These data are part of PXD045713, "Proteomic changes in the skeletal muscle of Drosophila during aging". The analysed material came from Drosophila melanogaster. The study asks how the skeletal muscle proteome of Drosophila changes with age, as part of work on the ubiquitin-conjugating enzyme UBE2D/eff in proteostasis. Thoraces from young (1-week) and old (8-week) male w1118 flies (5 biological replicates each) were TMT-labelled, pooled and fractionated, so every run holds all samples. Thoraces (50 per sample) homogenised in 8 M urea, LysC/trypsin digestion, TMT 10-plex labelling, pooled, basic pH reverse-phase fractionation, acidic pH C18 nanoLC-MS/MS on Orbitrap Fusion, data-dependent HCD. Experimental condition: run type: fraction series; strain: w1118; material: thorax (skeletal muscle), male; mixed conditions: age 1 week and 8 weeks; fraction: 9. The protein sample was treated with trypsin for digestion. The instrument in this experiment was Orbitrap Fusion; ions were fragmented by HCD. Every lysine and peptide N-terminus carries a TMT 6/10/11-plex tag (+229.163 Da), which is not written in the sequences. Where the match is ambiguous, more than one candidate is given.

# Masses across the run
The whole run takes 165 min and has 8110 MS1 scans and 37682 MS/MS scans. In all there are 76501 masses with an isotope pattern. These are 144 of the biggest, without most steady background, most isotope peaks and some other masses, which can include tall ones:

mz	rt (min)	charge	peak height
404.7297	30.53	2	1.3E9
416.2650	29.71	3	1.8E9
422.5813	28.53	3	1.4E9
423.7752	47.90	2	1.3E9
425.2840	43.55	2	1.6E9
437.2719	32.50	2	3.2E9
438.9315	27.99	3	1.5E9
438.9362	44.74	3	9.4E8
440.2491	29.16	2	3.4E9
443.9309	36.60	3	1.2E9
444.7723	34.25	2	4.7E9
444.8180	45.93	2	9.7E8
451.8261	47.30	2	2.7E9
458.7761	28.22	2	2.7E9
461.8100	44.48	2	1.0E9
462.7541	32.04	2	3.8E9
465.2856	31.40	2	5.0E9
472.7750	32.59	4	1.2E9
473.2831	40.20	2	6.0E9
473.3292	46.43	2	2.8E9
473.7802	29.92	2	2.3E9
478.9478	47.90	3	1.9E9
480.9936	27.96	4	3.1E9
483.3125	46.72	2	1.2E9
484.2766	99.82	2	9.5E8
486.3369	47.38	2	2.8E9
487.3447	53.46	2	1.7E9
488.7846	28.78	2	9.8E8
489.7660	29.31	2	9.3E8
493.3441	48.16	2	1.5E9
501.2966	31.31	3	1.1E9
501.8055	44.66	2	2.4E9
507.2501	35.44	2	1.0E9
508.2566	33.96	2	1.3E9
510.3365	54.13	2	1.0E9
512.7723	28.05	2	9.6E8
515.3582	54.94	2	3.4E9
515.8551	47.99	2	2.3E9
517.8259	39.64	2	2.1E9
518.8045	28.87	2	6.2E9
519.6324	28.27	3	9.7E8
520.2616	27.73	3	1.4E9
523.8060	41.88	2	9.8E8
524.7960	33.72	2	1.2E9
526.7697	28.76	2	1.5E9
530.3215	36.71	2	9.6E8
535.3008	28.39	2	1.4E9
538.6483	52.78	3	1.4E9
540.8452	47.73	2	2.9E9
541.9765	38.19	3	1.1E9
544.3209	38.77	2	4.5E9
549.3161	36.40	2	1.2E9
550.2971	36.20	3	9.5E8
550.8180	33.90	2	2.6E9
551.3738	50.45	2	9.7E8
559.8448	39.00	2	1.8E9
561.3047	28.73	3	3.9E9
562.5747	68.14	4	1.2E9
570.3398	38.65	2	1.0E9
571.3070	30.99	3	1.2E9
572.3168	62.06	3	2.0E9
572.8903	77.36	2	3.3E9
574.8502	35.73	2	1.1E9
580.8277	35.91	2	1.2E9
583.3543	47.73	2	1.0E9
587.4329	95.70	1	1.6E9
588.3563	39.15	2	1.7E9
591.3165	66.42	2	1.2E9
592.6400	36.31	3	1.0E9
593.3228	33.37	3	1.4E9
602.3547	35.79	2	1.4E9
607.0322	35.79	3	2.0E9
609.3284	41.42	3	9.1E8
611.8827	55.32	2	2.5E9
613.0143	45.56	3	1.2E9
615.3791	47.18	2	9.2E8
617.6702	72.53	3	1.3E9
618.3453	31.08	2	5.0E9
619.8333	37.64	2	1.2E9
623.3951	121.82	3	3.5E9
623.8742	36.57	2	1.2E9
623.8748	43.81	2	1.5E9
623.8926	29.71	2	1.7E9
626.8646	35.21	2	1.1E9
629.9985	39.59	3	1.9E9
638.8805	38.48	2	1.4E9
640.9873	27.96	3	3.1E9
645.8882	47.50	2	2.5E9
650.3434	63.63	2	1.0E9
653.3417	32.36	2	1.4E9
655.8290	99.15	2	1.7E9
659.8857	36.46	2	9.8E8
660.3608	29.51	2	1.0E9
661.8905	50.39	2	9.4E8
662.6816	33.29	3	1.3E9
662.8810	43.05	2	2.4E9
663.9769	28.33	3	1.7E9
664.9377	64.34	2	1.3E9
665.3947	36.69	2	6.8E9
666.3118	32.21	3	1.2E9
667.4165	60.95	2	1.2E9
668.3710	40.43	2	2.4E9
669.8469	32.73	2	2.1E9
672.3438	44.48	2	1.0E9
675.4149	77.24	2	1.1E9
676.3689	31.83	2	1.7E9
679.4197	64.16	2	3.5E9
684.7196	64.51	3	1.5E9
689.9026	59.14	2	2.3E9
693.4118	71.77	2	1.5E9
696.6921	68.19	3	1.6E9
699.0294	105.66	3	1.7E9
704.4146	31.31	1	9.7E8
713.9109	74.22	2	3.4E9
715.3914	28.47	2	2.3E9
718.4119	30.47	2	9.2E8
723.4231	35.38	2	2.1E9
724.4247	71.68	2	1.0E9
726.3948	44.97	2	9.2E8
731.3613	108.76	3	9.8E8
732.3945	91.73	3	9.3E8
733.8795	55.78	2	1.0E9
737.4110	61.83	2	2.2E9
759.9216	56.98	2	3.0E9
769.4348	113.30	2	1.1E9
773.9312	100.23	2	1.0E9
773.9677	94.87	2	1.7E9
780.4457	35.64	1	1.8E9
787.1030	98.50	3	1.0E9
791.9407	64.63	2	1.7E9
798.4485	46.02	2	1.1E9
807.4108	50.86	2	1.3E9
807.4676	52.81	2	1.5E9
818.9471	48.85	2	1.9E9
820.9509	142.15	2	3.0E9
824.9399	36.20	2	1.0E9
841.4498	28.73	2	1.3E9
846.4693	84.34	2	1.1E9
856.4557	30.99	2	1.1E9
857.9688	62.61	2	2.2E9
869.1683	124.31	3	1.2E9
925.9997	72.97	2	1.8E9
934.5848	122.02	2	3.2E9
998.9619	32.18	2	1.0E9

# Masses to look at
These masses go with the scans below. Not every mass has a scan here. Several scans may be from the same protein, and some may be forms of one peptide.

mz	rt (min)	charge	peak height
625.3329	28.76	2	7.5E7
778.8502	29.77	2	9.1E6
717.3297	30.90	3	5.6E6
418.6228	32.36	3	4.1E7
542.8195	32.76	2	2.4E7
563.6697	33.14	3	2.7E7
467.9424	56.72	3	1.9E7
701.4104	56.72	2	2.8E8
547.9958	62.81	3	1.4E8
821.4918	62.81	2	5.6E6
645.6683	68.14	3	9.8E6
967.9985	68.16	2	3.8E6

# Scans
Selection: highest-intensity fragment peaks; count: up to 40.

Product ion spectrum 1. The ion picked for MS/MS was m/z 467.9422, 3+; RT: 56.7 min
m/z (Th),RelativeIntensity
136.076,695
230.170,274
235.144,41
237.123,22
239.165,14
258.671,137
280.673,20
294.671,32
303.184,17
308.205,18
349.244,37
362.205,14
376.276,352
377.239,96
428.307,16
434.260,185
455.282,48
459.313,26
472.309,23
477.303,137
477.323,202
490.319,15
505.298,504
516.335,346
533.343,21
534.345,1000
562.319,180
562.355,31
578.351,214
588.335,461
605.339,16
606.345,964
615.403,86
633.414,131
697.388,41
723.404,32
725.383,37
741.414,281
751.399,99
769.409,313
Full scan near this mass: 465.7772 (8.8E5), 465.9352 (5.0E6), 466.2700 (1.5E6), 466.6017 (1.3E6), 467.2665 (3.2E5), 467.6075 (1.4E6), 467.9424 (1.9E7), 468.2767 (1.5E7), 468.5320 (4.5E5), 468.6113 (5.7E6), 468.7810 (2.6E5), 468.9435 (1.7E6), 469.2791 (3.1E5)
Interpreted peaks:
| m/z | ion |
|---|---|
| 376.28 | y(1)+ +K |
| 477.32 | y(2)+ +T |
| 239.17 | y(2)++ |
| 534.35 | y(3)+ +G |
| 633.41 | y(4)+ +V |
| 377.24 | b(1)+ +F |
| 434.26 | b(2)+ +G |
| 505.30 | b(3)+ +A |
| 606.35 | b(4)+ +T |
| 769.41 | b(5)+ +Y |
| 459.31 | y(2)-H2O+ |
| 516.34 | y(3)-H2O+ |
| 258.67 | y(3)-H2O++ |
| 615.40 | y(4)-H2O+ |
| 308.21 | y(4)-H2O++ |
| 588.34 | b(4)-H2O+ |
| 751.40 | b(5)-H2O+ |
| 349.24 | a(1)+ |
| 477.30 | a(3)+ |
| 578.35 | a(4)+ |
| 741.41 | a(5)+ |
| 136.08 | immonium Y |
| 230.17 | intact tag |
Candidates, best first:
  FGATYVGTK (confidence 99%)

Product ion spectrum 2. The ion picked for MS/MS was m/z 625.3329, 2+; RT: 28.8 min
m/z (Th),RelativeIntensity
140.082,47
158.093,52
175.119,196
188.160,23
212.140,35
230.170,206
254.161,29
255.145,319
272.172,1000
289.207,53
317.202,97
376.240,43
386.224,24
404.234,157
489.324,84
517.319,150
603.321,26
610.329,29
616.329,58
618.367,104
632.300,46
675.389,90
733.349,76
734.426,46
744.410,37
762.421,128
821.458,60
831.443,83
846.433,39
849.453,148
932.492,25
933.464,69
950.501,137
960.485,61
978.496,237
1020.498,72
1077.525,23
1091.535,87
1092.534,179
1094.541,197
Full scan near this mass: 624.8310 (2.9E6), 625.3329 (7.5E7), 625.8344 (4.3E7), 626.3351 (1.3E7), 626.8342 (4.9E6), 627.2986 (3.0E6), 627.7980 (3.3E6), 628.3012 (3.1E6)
Interpreted peaks:
| m/z | ion |
|---|---|
| 175.12 | y(1)+ +R |
| 272.17 | y(2)+ +P |
| 632.30 | y(6)+ |
| 733.35 | y(7)+ +T |
| 846.43 | y(8)+ +I |
| 933.46 | y(9)+ +S |
| 317.20 | b(1)+ +S |
| 404.23 | b(2)+ +S |
| 517.32 | b(3)+ +I |
| 618.37 | b(4)+ +T |
| 675.39 | b(5)+ +G |
| 762.42 | b(6)+ +S |
| 849.45 | b(7)+ +S |
| 978.50 | b(8)+ +E |
| 158.09 | y(1)-NH3+ |
| 254.16 | y(2)-H2O+ |
| 255.15 | y(2)-NH3+ |
| 386.22 | b(2)-H2O+ |
| 744.41 | b(6)-H2O+ |
| 831.44 | b(7)-H2O+ |
| 960.49 | b(8)-H2O+ |
| 289.21 | a(1)+ |
| 376.24 | a(2)+ |
| 489.32 | a(3)+ |
| 734.43 | a(6)+ |
| 821.46 | a(7)+ |
| 950.50 | a(8)+ |
| 616.33 | prec-H2O++ |
| 230.17 | intact tag |
Candidates, best first:
  SSITGSSEPR (confidence 99%)

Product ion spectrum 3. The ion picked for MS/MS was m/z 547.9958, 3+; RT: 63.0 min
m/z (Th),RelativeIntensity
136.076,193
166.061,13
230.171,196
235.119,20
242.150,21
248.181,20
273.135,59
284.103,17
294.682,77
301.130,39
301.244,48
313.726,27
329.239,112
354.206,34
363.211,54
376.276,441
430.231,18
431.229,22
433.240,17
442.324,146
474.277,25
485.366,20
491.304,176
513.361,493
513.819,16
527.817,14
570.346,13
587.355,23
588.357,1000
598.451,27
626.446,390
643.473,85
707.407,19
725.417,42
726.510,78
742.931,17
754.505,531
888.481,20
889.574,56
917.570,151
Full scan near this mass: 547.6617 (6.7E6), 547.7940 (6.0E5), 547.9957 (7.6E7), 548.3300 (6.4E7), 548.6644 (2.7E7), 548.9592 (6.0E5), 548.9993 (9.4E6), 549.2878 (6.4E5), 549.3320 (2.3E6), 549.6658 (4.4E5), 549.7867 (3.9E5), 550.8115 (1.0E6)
Interpreted peaks:
| m/z | ion |
|---|---|
| 376.28 | y(1)+ +K |
| 491.30 | y(2)+ +D |
| 588.36 | y(3)+ +P |
| 294.68 | y(3)++ |
| 725.42 | y(4)+ +H |
| 363.21 | y(4)++ |
| 888.48 | y(5)+ +Y |
| 329.24 | b(1)+ +V |
| 442.32 | b(2)+ +L |
| 513.36 | b(3)+ +A |
| 626.45 | b(4)+ +L |
| 754.51 | b(5)+ +Q |
| 917.57 | b(6)+ +Y |
| 527.82 | b(7)++ +H |
| 474.28 | y(2)-NH3+ |
| 570.35 | y(3)-H2O+ |
| 707.41 | y(4)-H2O+ |
| 354.21 | y(4)-H2O++ |
| 301.24 | a(1)+ |
| 485.37 | a(3)+ |
| 598.45 | a(4)+ |
| 726.51 | a(5)+ |
| 889.57 | a(6)+ |
| 235.12 | internal HP |
| 242.15 | internal LQ |
| 273.14 | internal YH-CO |
| 301.13 | internal YH |
| 136.08 | immonium Y |
| 230.17 | intact tag |
Candidates, best first:
  VLALQYHPDK (confidence 99%)

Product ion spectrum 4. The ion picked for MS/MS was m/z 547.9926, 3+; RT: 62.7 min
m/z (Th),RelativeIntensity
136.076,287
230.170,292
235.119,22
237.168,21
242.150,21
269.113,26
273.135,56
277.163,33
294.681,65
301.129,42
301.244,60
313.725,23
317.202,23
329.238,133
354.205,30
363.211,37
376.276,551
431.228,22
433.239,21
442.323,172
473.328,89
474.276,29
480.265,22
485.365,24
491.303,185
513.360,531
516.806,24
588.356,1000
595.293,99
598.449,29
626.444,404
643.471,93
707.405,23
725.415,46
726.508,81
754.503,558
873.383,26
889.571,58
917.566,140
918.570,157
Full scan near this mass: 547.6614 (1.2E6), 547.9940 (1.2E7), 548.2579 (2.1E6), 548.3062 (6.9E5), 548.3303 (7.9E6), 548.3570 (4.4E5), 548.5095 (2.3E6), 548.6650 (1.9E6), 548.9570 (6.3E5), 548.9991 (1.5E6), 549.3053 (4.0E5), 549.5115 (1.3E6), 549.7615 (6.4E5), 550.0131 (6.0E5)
The same precursor as scan 3 and at about the same time. Recurring here: that scan's b(5)+, b(6)+, y(1)+, y(2)+, y(3)+, y(3)++, y(4)+ and y(4)++.
Interpreted peaks:
| m/z | ion |
|---|---|
| 376.28 | y(1)+ +K |
| 491.30 | y(2)+ +D |
| 588.36 | y(3)+ +P |
| 294.68 | y(3)++ |
| 725.42 | y(4)+ +H |
| 363.21 | y(4)++ |
| 329.24 | b(1)+ +V |
| 442.32 | b(2)+ +L |
| 513.36 | b(3)+ +A |
| 626.44 | b(4)+ +L |
| 754.50 | b(5)+ +Q |
| 917.57 | b(6)+ +Y |
| 474.28 | y(2)-NH3+ |
| 707.41 | y(4)-H2O+ |
| 354.21 | y(4)-H2O++ |
| 301.24 | a(1)+ |
| 485.37 | a(3)+ |
| 598.45 | a(4)+ |
| 726.51 | a(5)+ |
| 889.57 | a(6)+ |
| 235.12 | internal HP |
| 242.15 | internal LQ |
| 273.14 | internal YH-CO |
| 301.13 | internal YH |
| 136.08 | immonium Y |
| 230.17 | intact tag |
| 918.57 | b(6)+ iso1 |
Candidates, best first:
  VLALQYHPDK (confidence 90%)

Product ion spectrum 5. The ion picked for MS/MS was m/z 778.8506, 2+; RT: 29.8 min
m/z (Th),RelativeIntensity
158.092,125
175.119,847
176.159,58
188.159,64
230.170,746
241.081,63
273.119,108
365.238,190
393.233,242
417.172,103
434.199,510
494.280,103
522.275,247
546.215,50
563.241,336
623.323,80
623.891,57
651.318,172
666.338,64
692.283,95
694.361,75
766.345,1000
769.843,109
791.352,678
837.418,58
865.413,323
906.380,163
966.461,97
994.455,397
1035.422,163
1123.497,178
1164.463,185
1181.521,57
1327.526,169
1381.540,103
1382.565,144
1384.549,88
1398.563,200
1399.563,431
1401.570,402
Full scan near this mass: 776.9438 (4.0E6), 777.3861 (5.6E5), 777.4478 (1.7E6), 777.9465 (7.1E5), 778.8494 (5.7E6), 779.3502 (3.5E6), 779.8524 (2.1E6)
Interpreted peaks:
| m/z | ion |
|---|---|
| 175.12 | y(1)+ +R |
| 434.20 | y(4)+ +GSD |
| 563.24 | y(5)+ +E |
| 692.28 | y(6)+ +E |
| 791.35 | y(7)+ +V |
| 906.38 | y(8)+ +D |
| 1035.42 | y(9)+ +E |
| 1164.46 | y(10)+ +E |
| 393.23 | b(1)+ +Y |
| 522.28 | b(2)+ +E |
| 651.32 | b(3)+ +E |
| 766.35 | b(4)+ +D |
| 865.41 | b(5)+ +V |
| 994.46 | b(6)+ +E |
| 1123.50 | b(7)+ +E |
| 158.09 | y(1)-NH3+ |
| 273.12 | y(2)-NH3+ |
| 417.17 | y(4)-NH3+ |
| 546.22 | y(5)-NH3+ |
| 365.24 | a(1)+ |
| 494.28 | a(2)+ |
| 623.32 | a(3)+ |
| 837.42 | a(5)+ |
| 966.46 | a(6)+ |
| 769.84 | prec-H2O++ |
| 230.17 | intact tag |
Candidates, best first:
  YEEDVEEGSDR (confidence 99%)

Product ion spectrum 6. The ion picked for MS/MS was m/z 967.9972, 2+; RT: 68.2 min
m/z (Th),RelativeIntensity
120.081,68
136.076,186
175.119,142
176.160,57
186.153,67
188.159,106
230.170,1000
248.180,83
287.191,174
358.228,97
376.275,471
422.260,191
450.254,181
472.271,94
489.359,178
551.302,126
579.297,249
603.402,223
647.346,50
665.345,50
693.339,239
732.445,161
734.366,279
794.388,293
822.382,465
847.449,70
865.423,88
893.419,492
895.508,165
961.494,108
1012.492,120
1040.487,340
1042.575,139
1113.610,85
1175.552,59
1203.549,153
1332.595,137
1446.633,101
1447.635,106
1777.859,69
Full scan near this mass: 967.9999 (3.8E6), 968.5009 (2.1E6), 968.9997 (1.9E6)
Interpreted peaks:
| m/z | ion |
|---|---|
| 376.28 | y(1)+ +K |
| 489.36 | y(2)+ +I |
| 603.40 | y(3)+ +N |
| 732.45 | y(4)+ +E |
| 895.51 | y(5)+ +Y |
| 1042.58 | y(6)+ +F |
| 1113.61 | y(7)+ +A |
| 287.19 | b(1)+ +G |
| 450.25 | b(2)+ +Y |
| 579.30 | b(3)+ +E |
| 693.34 | b(4)+ +N |
| 822.38 | b(5)+ +E |
| 893.42 | b(6)+ +A |
| 1040.49 | b(7)+ +F |
| 1203.55 | b(8)+ +Y |
| 1332.60 | b(9)+ +E |
| 1446.63 | b(10)+ +N |
| 734.37 | y(10)-H2O++ |
| 422.26 | a(2)+ |
| 551.30 | a(3)+ |
| 665.35 | a(4)+ |
| 794.39 | a(5)+ |
| 865.42 | a(6)+ |
| 1012.49 | a(7)+ |
| 1175.55 | a(8)+ |
| 120.08 | immonium F |
| 136.08 | immonium Y |
| 230.17 | intact tag |
| 1447.64 | b(10)+ iso1 |
Candidates, best first:
  GYENEAFYENIK (confidence 99%)

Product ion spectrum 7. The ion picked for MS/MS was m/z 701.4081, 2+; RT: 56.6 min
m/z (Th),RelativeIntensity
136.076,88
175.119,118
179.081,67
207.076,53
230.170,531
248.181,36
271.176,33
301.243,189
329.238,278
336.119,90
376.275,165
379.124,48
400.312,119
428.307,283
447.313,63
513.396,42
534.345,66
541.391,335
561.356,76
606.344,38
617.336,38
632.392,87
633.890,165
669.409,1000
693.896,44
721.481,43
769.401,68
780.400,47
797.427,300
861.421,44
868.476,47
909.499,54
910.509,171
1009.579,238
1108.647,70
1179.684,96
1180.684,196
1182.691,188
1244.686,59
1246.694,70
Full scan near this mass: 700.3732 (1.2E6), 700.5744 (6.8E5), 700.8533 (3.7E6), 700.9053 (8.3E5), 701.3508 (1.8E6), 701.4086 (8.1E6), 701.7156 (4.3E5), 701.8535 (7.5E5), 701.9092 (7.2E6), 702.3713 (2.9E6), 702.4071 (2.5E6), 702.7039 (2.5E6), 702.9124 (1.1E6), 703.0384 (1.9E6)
Same neutral mass as scan 1, in a different charge state and at about the same time. Shared peaks include that scan's b(4)+, b(5)+, y(1)+ and y(3)+.
Interpreted peaks:
| m/z | ion |
|---|---|
| 376.28 | y(1)+ +K |
| 534.35 | y(3)+ +GT |
| 606.34 | b(4)+ |
| 769.40 | b(5)+ +Y |
| 868.48 | b(6)+ +V |
| 136.08 | immonium Y |
| 230.17 | intact tag |
Candidates, best first:
  FGATYVGTK (confidence 80%)
  VVLPM(+15.99)NSQIR (confidence 10%)
The evidence is split between these peptides.

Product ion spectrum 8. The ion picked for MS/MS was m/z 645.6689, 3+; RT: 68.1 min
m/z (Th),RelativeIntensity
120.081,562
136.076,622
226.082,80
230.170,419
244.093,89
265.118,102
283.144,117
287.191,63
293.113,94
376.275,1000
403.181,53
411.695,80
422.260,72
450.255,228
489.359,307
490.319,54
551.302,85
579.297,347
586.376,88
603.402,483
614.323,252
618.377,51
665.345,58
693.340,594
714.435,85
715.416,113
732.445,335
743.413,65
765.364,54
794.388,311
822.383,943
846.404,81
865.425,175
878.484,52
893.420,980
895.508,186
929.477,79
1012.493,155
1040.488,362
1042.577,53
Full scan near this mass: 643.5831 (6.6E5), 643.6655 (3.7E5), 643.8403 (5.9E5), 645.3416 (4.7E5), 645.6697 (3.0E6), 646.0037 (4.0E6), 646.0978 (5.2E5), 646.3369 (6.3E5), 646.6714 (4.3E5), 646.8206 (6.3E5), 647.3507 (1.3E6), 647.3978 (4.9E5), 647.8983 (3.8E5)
Same neutral mass as scan 6, in a different charge state and at about the same time. Recurring here: scan 6's b(6)+, b(7)+, y(1)+, y(2)+, y(3)+, y(4)+, y(5)+ and y(6)+.
Interpreted peaks:
| m/z | ion |
|---|---|
| 376.28 | y(1)+ +K |
| 489.36 | y(2)+ +I |
| 603.40 | y(3)+ +N |
| 732.45 | y(4)+ +E |
| 895.51 | y(5)+ +Y |
| 1042.58 | y(6)+ +F |
| 287.19 | b(1)+ +G |
| 450.26 | b(2)+ +Y |
| 579.30 | b(3)+ +E |
| 693.34 | b(4)+ +N |
| 822.38 | b(5)+ +E |
| 893.42 | b(6)+ +A |
| 1040.49 | b(7)+ +F |
| 586.38 | y(3)-NH3+ |
| 714.44 | y(4)-H2O+ |
| 715.42 | y(4)-NH3+ |
| 878.48 | y(5)-NH3+ |
| 422.26 | a(2)+ |
| 551.30 | a(3)+ |
| 665.35 | a(4)+ |
| 794.39 | a(5)+ |
| 865.43 | a(6)+ |
| 1012.49 | a(7)+ |
| 226.08 | internal EN-H2O |
| 244.09 | internal EN |
| 265.12 | internal YE-CO |
| 293.11 | internal YE |
| 120.08 | immonium F |
| 136.08 | immonium Y |
| 230.17 | intact tag |
Candidates, best first:
  GYENEAFYENIK (confidence 99%)

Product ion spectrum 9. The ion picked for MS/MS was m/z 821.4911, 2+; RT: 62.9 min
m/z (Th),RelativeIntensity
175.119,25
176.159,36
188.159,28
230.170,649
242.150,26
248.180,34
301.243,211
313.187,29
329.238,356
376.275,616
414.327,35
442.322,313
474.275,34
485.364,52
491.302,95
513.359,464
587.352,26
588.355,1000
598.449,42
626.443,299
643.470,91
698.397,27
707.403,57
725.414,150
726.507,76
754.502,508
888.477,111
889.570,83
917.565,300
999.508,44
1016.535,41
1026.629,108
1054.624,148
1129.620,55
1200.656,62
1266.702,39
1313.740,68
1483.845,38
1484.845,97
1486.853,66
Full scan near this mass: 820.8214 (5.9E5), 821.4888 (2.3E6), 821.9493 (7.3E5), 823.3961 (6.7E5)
Same neutral mass as scan 3, at another charge and at about the same time. Recurring here: scan 3's b(4)+, b(5)+, b(6)+, y(1)+, y(2)+, y(3)+, y(4)+ and y(5)+.
Interpreted peaks:
| m/z | ion |
|---|---|
| 376.28 | y(1)+ +K |
| 491.30 | y(2)+ +D |
| 588.36 | y(3)+ +P |
| 725.41 | y(4)+ +H |
| 888.48 | y(5)+ +Y |
| 1016.54 | y(6)+ +Q |
| 1129.62 | y(7)+ +L |
| 1200.66 | y(8)+ +A |
| 1313.74 | y(9)+ +L |
| 329.24 | b(1)+ +V |
| 442.32 | b(2)+ +L |
| 513.36 | b(3)+ +A |
| 626.44 | b(4)+ +L |
| 754.50 | b(5)+ +Q |
| 917.57 | b(6)+ +Y |
| 1054.62 | b(7)+ +H |
| 1266.70 | b(9)+ +PD |
| 474.28 | y(2)-NH3+ |
| 707.40 | y(4)-H2O+ |
| 999.51 | y(6)-NH3+ |
| 301.24 | a(1)+ |
| 414.33 | a(2)+ |
| 485.36 | a(3)+ |
| 598.45 | a(4)+ |
| 726.51 | a(5)+ |
| 889.57 | a(6)+ |
| 1026.63 | a(7)+ |
| 242.15 | internal LQ |
| 313.19 | internal ALQ |
| 230.17 | intact tag |
Candidates, best first:
  VLALQYHPDK (confidence 99%)

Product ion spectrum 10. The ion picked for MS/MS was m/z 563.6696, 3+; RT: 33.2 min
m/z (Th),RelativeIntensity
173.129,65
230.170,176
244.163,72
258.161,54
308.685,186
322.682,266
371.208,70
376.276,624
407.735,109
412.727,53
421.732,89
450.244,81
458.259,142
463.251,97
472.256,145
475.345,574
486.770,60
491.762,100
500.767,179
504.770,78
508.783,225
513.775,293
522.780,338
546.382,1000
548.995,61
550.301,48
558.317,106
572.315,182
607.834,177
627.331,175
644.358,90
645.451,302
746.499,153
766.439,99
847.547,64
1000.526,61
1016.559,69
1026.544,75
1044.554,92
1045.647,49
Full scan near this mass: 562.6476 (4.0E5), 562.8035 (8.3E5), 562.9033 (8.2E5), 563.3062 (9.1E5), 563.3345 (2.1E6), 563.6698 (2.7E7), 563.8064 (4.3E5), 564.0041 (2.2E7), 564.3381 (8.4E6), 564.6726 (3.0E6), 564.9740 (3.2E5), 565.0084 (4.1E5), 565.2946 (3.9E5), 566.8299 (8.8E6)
Interpreted peaks:
| m/z | ion |
|---|---|
| 376.28 | y(1)+ +K |
| 475.35 | y(2)+ +V |
| 546.38 | y(3)+ +A |
| 645.45 | y(4)+ +V |
| 746.50 | y(5)+ +T |
| 847.55 | y(6)+ +T |
| 1045.65 | y(8)+ +PT |
| 258.16 | b(2)++ +RE |
| 644.36 | b(3)+ +E |
| 322.68 | b(3)++ |
| 371.21 | b(4)++ +P |
| 421.73 | b(5)++ +T |
| 472.26 | b(6)++ +T |
| 1044.55 | b(7)+ +T |
| 522.78 | b(7)++ |
| 572.32 | b(8)++ +V |
| 607.83 | b(9)++ +A |
| 627.33 | b(3)-NH3+ |
| 412.73 | b(5)-H2O++ |
| 463.25 | b(6)-H2O++ |
| 1026.54 | b(7)-H2O+ |
| 513.78 | b(7)-H2O++ |
| 1016.56 | a(7)+ |
| 230.17 | intact tag |
Candidates, best first:
  REEPTTTVAVK (confidence 99%)

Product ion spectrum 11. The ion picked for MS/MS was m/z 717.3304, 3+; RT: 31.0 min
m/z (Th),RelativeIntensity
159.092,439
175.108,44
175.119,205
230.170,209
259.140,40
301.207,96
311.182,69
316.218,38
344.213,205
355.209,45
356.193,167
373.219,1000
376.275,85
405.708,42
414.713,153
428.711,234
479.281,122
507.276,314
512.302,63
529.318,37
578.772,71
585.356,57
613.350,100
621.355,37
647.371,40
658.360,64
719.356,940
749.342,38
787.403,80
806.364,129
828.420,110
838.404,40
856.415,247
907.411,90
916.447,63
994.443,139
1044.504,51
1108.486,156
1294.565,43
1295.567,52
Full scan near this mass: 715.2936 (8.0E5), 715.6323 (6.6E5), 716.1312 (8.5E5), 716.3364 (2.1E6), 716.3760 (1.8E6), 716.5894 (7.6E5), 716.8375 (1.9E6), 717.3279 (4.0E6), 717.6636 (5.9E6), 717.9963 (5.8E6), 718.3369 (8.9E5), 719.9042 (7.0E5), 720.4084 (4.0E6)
Interpreted peaks:
| m/z | ion |
|---|---|
| 175.12 | y(1)+ +R |
| 373.22 | y(3)+ +PT |
| 749.34 | y(7)+ |
| 806.36 | y(8)+ +G |
| 907.41 | y(9)+ +T |
| 994.44 | y(10)+ +S |
| 1108.49 | y(11)+ +N |
| 1294.57 | y(12)+ +W |
| 344.21 | b(1)+ +N |
| 507.28 | b(2)+ +Y |
| 719.36 | b(4)+ +PD |
| 856.42 | b(5)+ +H |
| 428.71 | b(5)++ |
| 578.77 | b(7)++ +WN |
| 259.14 | y(2)-NH3+ |
| 355.21 | y(3)-H2O+ |
| 356.19 | y(3)-NH3+ |
| 838.40 | b(5)-H2O+ |
| 316.22 | a(1)+ |
| 479.28 | a(2)+ |
| 828.42 | a(5)+ |
| 159.09 | immonium W |
| 230.17 | intact tag |
| 1295.57 | y(12)+ iso1 |
Candidates, best first:
  NYPDHWNSTGSSSDPTR (confidence 99%)

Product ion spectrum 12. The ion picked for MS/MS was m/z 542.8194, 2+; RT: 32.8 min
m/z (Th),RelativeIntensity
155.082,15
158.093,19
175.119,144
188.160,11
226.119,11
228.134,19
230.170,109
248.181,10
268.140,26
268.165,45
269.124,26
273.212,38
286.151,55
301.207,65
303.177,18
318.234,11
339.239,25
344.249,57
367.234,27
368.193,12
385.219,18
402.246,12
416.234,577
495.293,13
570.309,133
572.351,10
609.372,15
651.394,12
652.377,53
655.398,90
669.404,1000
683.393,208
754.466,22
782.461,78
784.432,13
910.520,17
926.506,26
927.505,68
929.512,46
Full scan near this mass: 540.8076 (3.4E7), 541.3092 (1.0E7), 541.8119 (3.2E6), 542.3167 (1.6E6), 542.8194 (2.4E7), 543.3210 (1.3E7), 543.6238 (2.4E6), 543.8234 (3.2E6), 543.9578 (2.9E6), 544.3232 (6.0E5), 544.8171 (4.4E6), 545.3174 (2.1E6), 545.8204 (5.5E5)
Interpreted peaks:
| m/z | ion |
|---|---|
| 175.12 | y(1)+ +R |
| 303.18 | y(2)+ +Q |
| 402.25 | y(3)+ +V |
| 572.35 | y(5)+ +GL |
| 669.40 | y(6)+ +P |
| 784.43 | y(7)+ +D |
| 301.21 | b(1)+ +A |
| 416.23 | b(2)+ +D |
| 570.31 | b(4)+ +PG |
| 683.39 | b(5)+ +L |
| 782.46 | b(6)+ +V |
| 910.52 | b(7)+ +Q |
| 158.09 | y(1)-NH3+ |
| 286.15 | y(2)-NH3+ |
| 385.22 | y(3)-NH3+ |
| 652.38 | y(6)-NH3+ |
| 273.21 | a(1)+ |
| 655.40 | a(5)+ |
| 754.47 | a(6)+ |
| 155.08 | internal PG |
| 228.13 | internal VQ |
| 268.17 | internal PGL |
| 367.23 | internal PGLV |
| 495.29 | internal PGLVQ |
| 230.17 | intact tag |
Candidates, best first:
  ADPGLVQR (confidence 99%)

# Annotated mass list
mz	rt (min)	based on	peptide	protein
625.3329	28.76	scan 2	SSITGSSEPR	mfrn
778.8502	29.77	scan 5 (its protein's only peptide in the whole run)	YEEDVEEGSDR	Ae2 (rests on one peptide)
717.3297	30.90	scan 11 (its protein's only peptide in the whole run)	NYPDHWNSTGSSSDPTR	Zinc carboxypeptidase A 1 (Q86P95) (rests on one peptide)
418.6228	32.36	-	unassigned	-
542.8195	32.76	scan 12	ADPGLVQR	RH02475p (Q9W2L6)
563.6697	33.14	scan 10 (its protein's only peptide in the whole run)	REEPTTTVAVK	Pvr (rests on one peptide)
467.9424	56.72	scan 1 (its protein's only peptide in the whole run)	FGATYVGTK	Tom40 (or a close relative) (rests on one peptide)
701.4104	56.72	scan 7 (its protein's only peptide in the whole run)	FGATYVGTK (uncertain)	Tom40 (or a close relative), if the peptide is right (rests on one peptide)
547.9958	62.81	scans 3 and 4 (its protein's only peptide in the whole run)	VLALQYHPDK	jdp (rests on one peptide)
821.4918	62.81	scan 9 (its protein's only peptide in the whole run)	VLALQYHPDK	jdp (rests on one peptide)
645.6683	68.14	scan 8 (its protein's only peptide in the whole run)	GYENEAFYENIK	Mtmr6 (rests on one peptide)
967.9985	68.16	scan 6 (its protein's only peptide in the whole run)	GYENEAFYENIK	Mtmr6 (rests on one peptide)